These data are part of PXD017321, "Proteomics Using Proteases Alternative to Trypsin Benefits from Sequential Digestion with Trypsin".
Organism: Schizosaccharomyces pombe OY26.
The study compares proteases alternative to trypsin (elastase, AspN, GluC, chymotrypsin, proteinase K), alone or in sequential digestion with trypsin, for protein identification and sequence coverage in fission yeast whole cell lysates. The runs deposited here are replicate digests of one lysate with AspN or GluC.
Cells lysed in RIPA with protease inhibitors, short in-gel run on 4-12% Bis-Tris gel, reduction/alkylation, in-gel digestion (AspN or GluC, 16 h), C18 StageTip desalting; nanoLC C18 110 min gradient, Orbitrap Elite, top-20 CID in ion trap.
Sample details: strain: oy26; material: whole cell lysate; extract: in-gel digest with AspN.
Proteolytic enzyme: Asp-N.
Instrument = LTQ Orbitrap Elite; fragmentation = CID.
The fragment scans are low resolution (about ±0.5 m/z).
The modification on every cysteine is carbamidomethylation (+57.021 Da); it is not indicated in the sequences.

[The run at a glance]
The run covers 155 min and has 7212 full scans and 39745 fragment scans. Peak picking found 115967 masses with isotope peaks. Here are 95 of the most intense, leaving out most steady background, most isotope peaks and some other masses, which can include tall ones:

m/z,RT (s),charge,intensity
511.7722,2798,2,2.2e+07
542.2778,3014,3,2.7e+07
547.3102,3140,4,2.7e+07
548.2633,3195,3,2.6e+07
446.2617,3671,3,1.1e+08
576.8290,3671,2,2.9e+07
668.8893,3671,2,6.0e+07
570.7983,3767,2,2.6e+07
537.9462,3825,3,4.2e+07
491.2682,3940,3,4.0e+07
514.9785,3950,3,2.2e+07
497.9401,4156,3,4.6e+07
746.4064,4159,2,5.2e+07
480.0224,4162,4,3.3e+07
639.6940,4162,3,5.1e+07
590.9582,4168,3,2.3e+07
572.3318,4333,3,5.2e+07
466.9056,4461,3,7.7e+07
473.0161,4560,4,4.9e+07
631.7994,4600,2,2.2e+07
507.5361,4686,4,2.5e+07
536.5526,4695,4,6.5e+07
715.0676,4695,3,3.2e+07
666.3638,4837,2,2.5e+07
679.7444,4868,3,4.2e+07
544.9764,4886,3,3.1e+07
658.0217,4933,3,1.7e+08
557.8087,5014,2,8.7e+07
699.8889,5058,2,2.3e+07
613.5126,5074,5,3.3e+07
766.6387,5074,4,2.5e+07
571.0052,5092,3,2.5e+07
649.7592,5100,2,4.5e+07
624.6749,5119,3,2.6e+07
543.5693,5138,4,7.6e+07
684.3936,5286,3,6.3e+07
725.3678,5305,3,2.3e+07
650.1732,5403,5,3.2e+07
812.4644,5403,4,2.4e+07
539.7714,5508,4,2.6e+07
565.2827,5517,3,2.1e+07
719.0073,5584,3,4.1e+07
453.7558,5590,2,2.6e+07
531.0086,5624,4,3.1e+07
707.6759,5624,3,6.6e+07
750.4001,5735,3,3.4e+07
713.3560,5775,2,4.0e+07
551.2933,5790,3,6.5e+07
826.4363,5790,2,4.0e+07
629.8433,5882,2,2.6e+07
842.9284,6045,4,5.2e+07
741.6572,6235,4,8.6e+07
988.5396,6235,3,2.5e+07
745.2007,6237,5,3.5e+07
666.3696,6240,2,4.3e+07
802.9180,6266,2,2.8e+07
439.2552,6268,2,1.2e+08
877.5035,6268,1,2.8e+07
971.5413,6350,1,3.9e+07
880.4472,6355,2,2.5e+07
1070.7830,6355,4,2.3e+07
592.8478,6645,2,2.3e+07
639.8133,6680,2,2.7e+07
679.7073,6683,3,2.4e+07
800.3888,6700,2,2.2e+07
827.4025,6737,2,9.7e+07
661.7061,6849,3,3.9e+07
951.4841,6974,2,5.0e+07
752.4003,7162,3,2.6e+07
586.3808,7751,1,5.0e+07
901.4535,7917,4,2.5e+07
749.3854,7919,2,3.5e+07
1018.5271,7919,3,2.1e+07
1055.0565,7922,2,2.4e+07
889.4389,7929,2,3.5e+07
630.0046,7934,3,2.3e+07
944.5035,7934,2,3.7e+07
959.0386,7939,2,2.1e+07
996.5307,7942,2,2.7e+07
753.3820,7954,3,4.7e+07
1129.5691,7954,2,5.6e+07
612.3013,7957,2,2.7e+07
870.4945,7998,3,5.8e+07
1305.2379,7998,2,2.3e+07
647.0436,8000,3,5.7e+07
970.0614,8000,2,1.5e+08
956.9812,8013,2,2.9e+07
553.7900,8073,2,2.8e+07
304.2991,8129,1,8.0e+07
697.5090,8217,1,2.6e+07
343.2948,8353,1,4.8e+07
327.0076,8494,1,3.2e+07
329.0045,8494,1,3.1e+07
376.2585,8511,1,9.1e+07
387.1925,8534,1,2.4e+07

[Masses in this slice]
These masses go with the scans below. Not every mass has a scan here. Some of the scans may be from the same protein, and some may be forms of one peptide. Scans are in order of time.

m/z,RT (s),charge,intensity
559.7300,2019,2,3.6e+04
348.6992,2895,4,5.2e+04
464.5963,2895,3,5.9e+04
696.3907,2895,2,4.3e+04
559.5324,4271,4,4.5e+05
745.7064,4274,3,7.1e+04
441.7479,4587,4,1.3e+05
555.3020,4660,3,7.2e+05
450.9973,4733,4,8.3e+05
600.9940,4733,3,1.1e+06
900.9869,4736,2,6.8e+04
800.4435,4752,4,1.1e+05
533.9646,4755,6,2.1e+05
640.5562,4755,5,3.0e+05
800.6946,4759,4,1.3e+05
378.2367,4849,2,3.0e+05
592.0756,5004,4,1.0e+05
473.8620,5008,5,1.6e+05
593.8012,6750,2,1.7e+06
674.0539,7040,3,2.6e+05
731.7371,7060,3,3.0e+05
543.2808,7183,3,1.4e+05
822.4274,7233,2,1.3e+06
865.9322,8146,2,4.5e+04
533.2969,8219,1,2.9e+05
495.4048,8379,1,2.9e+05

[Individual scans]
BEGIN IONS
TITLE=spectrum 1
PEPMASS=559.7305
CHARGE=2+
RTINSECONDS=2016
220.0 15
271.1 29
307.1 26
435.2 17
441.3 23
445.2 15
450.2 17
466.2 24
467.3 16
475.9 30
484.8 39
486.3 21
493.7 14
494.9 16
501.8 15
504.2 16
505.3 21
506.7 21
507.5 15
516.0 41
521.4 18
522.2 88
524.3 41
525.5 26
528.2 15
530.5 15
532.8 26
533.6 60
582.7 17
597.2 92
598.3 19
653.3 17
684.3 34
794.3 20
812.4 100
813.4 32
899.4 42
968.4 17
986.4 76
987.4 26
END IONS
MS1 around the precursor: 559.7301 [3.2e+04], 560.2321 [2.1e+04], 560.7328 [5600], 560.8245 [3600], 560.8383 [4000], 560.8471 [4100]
Fragment annotation:
mz,ion
812.4,b7
597.2,b5
522.2,y5
986.4,b9
899.4,b8
684.3,b6
813.4,b7 13C
307.1,y3
987.4,b9 13C
466.2,b4
794.3,b7-H2O
598.3,b5 13C
450.2,b8++
435.2,y4
653.3,y6
968.4,b9-H2O
504.2,y5-H2O
220.0,y2
Candidate sequences:
* DHVNMSQSSN (99%)
Source protein: Fumarate hydratase, mitochondrial (fum1, O94552)

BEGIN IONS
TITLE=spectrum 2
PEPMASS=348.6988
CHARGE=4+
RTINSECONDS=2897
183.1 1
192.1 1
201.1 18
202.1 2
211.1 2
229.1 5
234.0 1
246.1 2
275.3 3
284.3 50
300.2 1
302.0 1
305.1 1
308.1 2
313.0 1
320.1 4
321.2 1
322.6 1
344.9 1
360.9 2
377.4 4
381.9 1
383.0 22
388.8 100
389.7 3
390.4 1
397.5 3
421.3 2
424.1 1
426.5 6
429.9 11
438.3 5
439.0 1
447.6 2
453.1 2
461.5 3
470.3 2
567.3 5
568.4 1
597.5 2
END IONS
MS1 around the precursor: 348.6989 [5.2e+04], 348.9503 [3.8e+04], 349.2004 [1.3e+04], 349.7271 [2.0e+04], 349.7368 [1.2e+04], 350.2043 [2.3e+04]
Fragment annotation:
mz,ion
284.3,y5++
201.1,a2
567.3,y5
397.5,y7++
470.3,y4
568.4,y5 13C
Candidate sequences:
* DLNQKLIPSHAR (99%)
Source protein: Protein kinase gsk3 (gsk3, Q10452)

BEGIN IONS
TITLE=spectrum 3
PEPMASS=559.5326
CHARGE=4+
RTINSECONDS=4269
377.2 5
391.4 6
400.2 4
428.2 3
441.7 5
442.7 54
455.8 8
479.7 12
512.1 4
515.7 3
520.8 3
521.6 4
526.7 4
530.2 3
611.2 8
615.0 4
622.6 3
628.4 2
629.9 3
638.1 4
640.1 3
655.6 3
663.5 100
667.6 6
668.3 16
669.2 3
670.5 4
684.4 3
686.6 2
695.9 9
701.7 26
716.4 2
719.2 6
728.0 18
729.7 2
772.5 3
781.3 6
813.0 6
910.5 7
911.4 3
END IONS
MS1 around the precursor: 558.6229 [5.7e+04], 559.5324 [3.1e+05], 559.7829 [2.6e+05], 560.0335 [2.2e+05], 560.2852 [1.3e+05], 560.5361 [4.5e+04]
Fragment annotation:
mz,ion
663.5,y11++
442.7,y11+++
701.7,y18-H2O+++ or y18-NH3+++
728.0,y12++
668.3,b6
479.7,y12-H2O+++
611.2,b5
910.5,b8
781.3,b7
813.0,y14++
512.1,b4
615.0,y10++
911.4,b8 13C
669.2,b6 13C
Candidate sequences:
* DHCVVGIEPNYEGIARHLR (90%)
Source protein: Fumarate hydratase, mitochondrial (fum1, O94552)

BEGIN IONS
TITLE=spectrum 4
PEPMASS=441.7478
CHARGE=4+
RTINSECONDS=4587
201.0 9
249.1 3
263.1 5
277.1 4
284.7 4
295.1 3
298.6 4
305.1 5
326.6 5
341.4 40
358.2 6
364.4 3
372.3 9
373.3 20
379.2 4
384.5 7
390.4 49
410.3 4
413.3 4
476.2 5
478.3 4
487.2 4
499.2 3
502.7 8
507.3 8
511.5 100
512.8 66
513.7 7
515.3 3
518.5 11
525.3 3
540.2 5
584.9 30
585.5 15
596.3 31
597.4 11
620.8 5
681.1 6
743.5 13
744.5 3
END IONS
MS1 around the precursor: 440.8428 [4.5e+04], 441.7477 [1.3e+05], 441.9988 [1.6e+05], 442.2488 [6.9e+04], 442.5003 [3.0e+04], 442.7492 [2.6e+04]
Fragment annotation: nothing assigned
Candidate sequences: unassigned

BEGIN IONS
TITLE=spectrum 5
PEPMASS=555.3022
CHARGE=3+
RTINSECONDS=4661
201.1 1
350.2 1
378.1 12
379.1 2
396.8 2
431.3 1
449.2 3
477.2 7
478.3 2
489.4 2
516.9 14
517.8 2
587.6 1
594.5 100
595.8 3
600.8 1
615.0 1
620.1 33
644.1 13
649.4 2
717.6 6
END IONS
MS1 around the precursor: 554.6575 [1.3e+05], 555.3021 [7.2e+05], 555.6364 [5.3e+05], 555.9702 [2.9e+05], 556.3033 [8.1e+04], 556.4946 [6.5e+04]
Fragment annotation:
mz,ion
594.5,y10++
516.9,y13+++
644.1,y11++
378.1,b3
477.2,b4
717.6,y12++
396.8,y10+++
379.1,b3 13C
478.3,b4 13C
Candidate sequences:
* DDFVPIPIHRARID (90%)
Source protein: Protein kinase gsk3 (gsk3, Q10452)

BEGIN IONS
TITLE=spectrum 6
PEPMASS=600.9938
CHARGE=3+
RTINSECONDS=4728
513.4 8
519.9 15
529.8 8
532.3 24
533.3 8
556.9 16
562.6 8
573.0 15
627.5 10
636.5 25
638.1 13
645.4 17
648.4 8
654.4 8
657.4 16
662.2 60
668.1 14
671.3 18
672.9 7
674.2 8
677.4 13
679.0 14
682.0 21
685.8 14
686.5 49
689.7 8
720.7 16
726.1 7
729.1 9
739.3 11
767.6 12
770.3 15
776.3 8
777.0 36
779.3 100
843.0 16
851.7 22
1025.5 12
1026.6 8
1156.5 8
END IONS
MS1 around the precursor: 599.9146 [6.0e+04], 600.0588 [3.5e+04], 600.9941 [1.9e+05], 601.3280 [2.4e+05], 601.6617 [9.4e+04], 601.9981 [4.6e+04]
Fragment annotation:
mz,ion
779.3,y13++
636.5,y11++
532.3,y5
645.4,y6
679.0,b11++
1025.5,b8
627.5,y6-H2O or y11-H2O++
1026.6,b8 13C
513.4,b8++
1156.5,b9
533.3,y5 13C
Candidate sequences:
* DEWVRPELMISAKKV (99%)
Source protein: Fumarate hydratase, mitochondrial (fum1, O94552)

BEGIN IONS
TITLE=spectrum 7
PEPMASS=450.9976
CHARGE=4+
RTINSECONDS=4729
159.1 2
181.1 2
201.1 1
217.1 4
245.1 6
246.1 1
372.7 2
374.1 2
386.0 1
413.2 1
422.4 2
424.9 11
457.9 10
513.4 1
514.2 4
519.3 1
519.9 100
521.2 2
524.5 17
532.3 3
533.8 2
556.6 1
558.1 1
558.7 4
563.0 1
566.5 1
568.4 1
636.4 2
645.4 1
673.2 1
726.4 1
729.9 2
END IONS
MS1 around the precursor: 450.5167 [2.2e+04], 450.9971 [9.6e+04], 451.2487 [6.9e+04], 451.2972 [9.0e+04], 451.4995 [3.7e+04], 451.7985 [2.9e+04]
Fragment annotation:
mz,ion
519.9,y13+++
424.9,y11+++
457.9,y12+++
245.1,b2
217.1,a2
558.7,y10++
532.3,y5
374.1,y3
Candidate sequences:
* DEWVRPELMISAKKV (99%)
Source protein: Fumarate hydratase, mitochondrial (fum1, O94552)

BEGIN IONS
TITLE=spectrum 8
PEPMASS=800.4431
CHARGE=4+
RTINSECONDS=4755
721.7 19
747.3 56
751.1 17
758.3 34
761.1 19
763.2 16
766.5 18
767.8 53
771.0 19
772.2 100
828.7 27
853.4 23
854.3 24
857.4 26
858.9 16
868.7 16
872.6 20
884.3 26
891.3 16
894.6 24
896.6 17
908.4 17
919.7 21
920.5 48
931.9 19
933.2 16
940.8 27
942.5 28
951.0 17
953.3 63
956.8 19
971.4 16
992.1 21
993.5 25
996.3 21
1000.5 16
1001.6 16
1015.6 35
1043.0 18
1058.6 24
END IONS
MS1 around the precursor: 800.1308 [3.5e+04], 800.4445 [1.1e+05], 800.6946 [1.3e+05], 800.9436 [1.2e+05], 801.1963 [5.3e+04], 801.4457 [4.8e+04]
Fragment annotation:
mz,ion
953.3,y26+++
1015.6,b28+++
758.3,y7
951.0,y17++
1000.5,y9
Candidate sequences:
* DVKVAEKVSKLTNIEFKTAPNKFEALAAH (90%)
Source protein: Fumarate hydratase, mitochondrial (fum1, O94552)

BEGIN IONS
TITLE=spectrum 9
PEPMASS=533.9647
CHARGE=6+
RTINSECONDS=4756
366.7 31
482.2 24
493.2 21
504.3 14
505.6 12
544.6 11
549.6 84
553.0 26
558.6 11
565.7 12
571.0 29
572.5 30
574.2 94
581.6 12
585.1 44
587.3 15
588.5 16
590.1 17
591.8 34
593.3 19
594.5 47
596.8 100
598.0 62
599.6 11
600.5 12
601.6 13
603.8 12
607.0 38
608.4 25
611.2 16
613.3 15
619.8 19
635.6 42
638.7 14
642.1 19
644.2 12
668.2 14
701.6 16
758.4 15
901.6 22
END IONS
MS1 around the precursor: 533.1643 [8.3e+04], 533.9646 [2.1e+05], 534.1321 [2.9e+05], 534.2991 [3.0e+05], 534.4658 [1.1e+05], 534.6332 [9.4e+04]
Fragment annotation:
mz,ion
635.6,y12++
482.2,y5
901.6,b16++
593.3,y6-H2O
611.2,y6
701.6,b19+++
758.4,y7
668.2,y18+++
644.2,b17+++
599.6,b11++
Candidate sequences:
* DVKVAEKVSKLTNIEFKTAPNKFEALAAH (90%)
Source protein: Fumarate hydratase, mitochondrial (fum1, O94552)

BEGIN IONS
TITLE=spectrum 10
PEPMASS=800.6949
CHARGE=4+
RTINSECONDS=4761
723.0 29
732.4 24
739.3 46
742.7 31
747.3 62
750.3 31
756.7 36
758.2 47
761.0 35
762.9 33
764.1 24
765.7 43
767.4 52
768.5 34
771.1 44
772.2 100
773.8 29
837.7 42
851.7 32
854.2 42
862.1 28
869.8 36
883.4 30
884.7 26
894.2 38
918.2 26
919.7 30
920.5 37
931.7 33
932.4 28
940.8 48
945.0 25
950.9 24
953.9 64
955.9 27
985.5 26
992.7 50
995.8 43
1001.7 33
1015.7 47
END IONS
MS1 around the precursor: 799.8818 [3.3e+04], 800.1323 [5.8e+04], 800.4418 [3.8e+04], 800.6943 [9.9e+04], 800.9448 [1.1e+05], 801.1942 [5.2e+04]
Fragment annotation:
mz,ion
758.2,y7
837.7,y15++
894.2,y16++
1001.7,y18++
950.9,y17++
Candidate sequences:
* DVKVAEKVSKLTNIEFKTAPNKFEALAAH at M+1 (90%)
Source protein: Fumarate hydratase, mitochondrial (fum1, O94552)

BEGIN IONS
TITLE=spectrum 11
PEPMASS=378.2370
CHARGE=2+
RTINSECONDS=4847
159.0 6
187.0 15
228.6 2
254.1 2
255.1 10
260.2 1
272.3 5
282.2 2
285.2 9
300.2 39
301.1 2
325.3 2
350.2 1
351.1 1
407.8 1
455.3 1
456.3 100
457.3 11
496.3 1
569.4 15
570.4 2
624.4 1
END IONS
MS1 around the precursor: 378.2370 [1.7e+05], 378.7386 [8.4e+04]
Fragment annotation:
mz,ion
456.3,y4
300.2,b3
187.0,b2
569.4,y5
457.3,y4 13C
285.2,y5++
159.0,a2
272.3,a3
282.2,b3-H2O
570.4,y5 13C
624.4,b6
496.3,b5
Candidate sequences:
* DALPVKL (98%)
Source protein: Protein kinase gsk3 (gsk3, Q10452)

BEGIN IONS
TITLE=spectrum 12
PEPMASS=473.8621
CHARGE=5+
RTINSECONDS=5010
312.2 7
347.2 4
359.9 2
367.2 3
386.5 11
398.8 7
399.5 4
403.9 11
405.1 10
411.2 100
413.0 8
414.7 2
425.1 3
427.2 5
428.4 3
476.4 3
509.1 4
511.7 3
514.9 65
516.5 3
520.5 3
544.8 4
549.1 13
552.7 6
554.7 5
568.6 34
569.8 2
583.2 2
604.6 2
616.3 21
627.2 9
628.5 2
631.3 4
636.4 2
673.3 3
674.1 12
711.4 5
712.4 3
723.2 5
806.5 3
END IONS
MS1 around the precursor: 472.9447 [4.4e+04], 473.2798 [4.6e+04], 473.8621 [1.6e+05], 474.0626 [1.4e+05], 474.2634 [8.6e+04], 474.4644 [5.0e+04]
Fragment annotation:
mz,ion
411.2,y10+++
514.9,y13+++
568.6,b10++
616.3,y10++
403.9,b7-H2O++
413.0,b7++
711.4,b6
347.2,y3
806.5,b7-H2O
712.4,b6 13C
425.1,b3
583.2,b5
Candidate sequences:
* [Acetyl]-MNHGTKIPVDPFRIIKETAR (99%)
Source protein: Protein kinase gsk3 (gsk3, Q10452)

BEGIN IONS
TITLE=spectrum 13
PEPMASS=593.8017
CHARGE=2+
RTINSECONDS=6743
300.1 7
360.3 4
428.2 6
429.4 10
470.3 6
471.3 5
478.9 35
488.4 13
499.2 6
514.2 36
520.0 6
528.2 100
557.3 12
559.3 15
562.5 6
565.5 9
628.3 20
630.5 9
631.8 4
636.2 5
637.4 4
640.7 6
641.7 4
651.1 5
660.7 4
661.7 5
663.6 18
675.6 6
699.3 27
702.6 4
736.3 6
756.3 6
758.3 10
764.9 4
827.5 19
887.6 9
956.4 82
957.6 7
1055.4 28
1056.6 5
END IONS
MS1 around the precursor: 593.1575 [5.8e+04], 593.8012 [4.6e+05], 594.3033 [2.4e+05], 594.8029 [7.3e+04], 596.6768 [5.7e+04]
Fragment annotation:
mz,ion
956.4,b9
1055.4,b10
699.3,b7
628.3,b6
827.5,b8
559.3,y5
488.4,y4
557.3,b5
429.4,b4
758.3,y7
887.6,y8
630.5,y6
300.1,b3
470.3,y4-H2O
1056.6,b10 13C
360.3,y3
Candidate sequences:
* DAIEQAAQEVI (99%)
Source protein: Fumarate hydratase, mitochondrial (fum1, O94552)

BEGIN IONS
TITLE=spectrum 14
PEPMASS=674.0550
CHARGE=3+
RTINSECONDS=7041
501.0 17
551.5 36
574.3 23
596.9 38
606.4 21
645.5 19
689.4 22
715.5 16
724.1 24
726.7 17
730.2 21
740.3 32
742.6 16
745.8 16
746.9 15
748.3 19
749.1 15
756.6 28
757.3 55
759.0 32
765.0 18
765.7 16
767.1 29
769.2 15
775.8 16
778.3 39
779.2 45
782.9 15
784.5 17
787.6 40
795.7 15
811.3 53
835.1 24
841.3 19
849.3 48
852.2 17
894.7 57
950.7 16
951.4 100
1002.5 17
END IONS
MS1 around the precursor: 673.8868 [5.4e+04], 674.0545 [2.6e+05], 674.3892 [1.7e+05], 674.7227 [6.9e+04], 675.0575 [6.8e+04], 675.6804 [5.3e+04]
Fragment annotation:
mz,ion
951.4,b18++
894.7,b17++
787.6,y15++
596.9,b17+++
759.0,y14++
724.1,b14++
574.3,y5
1002.5,b10
784.5,b8-H2O
Candidate sequences:
* DAFLGGIKLSPSFIVNKLT (90%)
Source protein: Serine/threonine-protein kinase gad8 (gad8, Q9P7J8)

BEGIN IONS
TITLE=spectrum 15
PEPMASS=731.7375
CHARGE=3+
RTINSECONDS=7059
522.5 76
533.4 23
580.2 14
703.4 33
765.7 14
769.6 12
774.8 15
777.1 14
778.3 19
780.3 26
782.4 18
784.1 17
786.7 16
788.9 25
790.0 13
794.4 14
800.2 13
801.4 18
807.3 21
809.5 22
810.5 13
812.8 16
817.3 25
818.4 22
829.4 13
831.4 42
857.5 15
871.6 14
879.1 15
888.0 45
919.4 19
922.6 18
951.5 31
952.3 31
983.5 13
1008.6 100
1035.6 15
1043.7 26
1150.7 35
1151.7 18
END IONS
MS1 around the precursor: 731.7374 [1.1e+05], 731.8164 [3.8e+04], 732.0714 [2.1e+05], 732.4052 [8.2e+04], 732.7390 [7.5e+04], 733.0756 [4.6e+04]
Fragment annotation:
mz,ion
1008.6,b18++
522.5,y9++
831.4,b15++
1150.7,b10
703.4,y6
951.5,b17++
1043.7,y9
533.4,y4
809.5,b7
922.6,b8
1151.7,b10 13C
1035.6,b9
810.5,b7 13C
Candidate sequences:
* DIKPQNLLLDPENGILKLC (99%)
Source protein: Protein kinase gsk3 (gsk3, Q10452)

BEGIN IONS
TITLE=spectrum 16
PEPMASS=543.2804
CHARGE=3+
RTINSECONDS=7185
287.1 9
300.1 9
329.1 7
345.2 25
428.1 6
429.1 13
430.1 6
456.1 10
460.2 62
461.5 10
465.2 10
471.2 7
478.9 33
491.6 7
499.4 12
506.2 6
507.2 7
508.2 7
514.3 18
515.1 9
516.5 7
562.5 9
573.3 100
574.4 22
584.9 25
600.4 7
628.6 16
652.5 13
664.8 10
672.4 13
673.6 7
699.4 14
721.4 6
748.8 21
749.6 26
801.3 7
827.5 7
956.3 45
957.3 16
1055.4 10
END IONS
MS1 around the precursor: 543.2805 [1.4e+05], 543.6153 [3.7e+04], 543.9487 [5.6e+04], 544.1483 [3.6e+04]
Relative to scan 13, this peptide measures about 441.23 Da heavier. The peaks in common include scan 13's b3, b4, b7, b8, b9 and b10. Shifted by that mass: scan 13's y3 to 801.3 (y7 here).
Fragment annotation:
mz,ion
573.3,y5
460.2,y4
956.3,b9
478.9,b9++
584.9,b11++
345.2,y3
574.4,y5 13C
748.8,b14++
957.3,b9 13C
699.4,b7
429.1,b4
672.4,y6
1055.4,b10
465.2,y8++
664.8,y12++
287.1,y5++
300.1,b3
673.6,y6 13C
827.5,b8
801.3,y7
600.4,y11++
721.4,y13++
Candidate sequences:
* DAIEQAAQEVIDGRL (99%)
Source protein: Fumarate hydratase, mitochondrial (fum1, O94552)

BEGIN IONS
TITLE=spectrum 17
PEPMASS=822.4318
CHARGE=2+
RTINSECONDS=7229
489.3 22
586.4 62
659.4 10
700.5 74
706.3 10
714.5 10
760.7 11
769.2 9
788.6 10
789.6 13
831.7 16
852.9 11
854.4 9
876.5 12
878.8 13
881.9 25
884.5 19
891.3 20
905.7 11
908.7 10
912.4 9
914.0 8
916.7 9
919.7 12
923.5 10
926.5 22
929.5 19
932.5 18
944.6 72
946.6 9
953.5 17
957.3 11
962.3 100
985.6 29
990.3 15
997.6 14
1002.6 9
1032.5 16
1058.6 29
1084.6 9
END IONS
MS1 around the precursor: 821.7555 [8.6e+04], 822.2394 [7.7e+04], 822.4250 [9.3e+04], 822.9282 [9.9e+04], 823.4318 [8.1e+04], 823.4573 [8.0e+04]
Fragment annotation:
mz,ion
700.5,y6
944.6,b9
586.4,y5
985.6,y9
1058.6,b10
926.5,b9-H2O
489.3,y4
884.5,y8
659.4,b6
1084.6,y10
Candidate sequences:
* DSLMLVTALNPHIGY (90%)
Source protein: Fumarate hydratase, mitochondrial (fum1, O94552)

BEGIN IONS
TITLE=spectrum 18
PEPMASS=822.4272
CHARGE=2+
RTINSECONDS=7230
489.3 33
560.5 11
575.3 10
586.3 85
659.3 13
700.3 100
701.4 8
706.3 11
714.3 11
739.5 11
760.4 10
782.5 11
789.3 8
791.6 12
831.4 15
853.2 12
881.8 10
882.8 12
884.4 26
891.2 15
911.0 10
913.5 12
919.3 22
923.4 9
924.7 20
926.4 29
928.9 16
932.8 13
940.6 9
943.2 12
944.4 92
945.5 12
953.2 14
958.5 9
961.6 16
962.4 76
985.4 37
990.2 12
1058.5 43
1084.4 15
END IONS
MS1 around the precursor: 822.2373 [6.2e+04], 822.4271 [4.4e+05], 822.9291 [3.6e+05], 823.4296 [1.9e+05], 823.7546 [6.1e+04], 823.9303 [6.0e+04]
Same precursor as scan 17 and at about the same time. Recurring here: scan 17's b9, b10, y4, y5, y6, y8, y9 and y10.
Fragment annotation:
mz,ion
700.3,y6
944.4,b9
586.3,y5
1058.5,b10
985.4,y9
489.3,y4
926.4,b9-H2O
884.4,y8
831.4,b8
1084.4,y10
659.3,b6
945.5,b9 13C
760.4,b7
701.4,y6 13C
Candidate sequences:
* DSLMLVTALNPHIGY (99%)
Source protein: Fumarate hydratase, mitochondrial (fum1, O94552)

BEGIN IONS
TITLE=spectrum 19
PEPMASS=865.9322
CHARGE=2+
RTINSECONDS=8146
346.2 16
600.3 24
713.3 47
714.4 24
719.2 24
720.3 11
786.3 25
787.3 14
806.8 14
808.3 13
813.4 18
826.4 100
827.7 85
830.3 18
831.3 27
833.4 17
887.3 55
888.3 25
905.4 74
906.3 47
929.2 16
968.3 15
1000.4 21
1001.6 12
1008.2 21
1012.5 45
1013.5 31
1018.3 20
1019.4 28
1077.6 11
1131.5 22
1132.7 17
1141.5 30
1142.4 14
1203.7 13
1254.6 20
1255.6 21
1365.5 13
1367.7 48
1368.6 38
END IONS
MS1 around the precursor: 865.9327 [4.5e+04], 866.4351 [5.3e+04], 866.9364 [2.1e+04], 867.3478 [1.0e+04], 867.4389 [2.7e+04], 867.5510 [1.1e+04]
Fragment annotation:
mz,ion
826.4,b7
905.4,y8
1367.7,b12
713.3,b6
906.3,y8 13C
1012.5,b9
1368.6,b12 13C
1013.5,b9 13C
1141.5,b10
719.2,y6
600.3,b5
714.4,b6 13C
1131.5,y10
1000.4,y9-H2O
1018.3,y9
1254.6,b11
830.3,y7-H2O
1142.4,b10 13C
720.3,y6 13C
Candidate sequences:
* DIIEELIGEEIIDET (99%)
Source protein: Uncharacterized protein C4B3.03c (SPCC4B3.03c, Q9USJ3)

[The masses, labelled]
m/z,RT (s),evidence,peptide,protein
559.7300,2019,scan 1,DHVNMSQSSN,fum1
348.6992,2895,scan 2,DLNQKLIPSHAR,gsk3
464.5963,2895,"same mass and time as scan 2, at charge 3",DLNQKLIPSHAR,gsk3
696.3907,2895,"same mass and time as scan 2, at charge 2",DLNQKLIPSHAR,gsk3
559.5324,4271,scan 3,DHCVVGIEPNYEGIARHLR,fum1
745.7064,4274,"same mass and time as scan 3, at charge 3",DHCVVGIEPNYEGIARHLR,fum1
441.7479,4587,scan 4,not assigned,-
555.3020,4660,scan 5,DDFVPIPIHRARID,gsk3
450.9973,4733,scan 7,DEWVRPELMISAKKV,fum1
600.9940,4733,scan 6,DEWVRPELMISAKKV,fum1
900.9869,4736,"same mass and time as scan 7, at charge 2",DEWVRPELMISAKKV,fum1
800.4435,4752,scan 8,DVKVAEKVSKLTNIEFKTAPNKFEALAAH,fum1
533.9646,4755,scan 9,DVKVAEKVSKLTNIEFKTAPNKFEALAAH,fum1
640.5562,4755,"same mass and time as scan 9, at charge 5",DVKVAEKVSKLTNIEFKTAPNKFEALAAH,fum1
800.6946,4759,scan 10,DVKVAEKVSKLTNIEFKTAPNKFEALAAH at M+1,fum1
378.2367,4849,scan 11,DALPVKL,gsk3
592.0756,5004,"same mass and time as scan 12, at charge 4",[Acetyl]-MNHGTKIPVDPFRIIKETAR,gsk3
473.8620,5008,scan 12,[Acetyl]-MNHGTKIPVDPFRIIKETAR,gsk3
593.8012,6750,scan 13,DAIEQAAQEVI,fum1
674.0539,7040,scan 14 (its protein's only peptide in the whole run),DAFLGGIKLSPSFIVNKLT,gad8 (rests on one peptide)
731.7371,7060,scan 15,DIKPQNLLLDPENGILKLC,gsk3
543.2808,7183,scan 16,DAIEQAAQEVIDGRL,fum1
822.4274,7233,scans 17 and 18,DSLMLVTALNPHIGY,fum1
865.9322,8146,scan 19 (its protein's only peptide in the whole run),DIIEELIGEEIIDET,SPCC4B3.03c (rests on one peptide)
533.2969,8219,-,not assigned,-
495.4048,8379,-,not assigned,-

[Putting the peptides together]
- Scans 1, 3, 6, 7, 8, 9, 10, 13, 16, 17 and 18: 7 peptides of Fumarate hydratase, mitochondrial (fum1, O94552). These scans cover residues 126-140, 187-196, 298-326, 440-473 and 506-520 of its 520 residues.
- Scans 2, 5, 11, 12 and 15: 5 peptides of Protein kinase gsk3 (gsk3, Q10452). These scans cover residues 1-20, 157-175 and 355-387 of its 387 residues.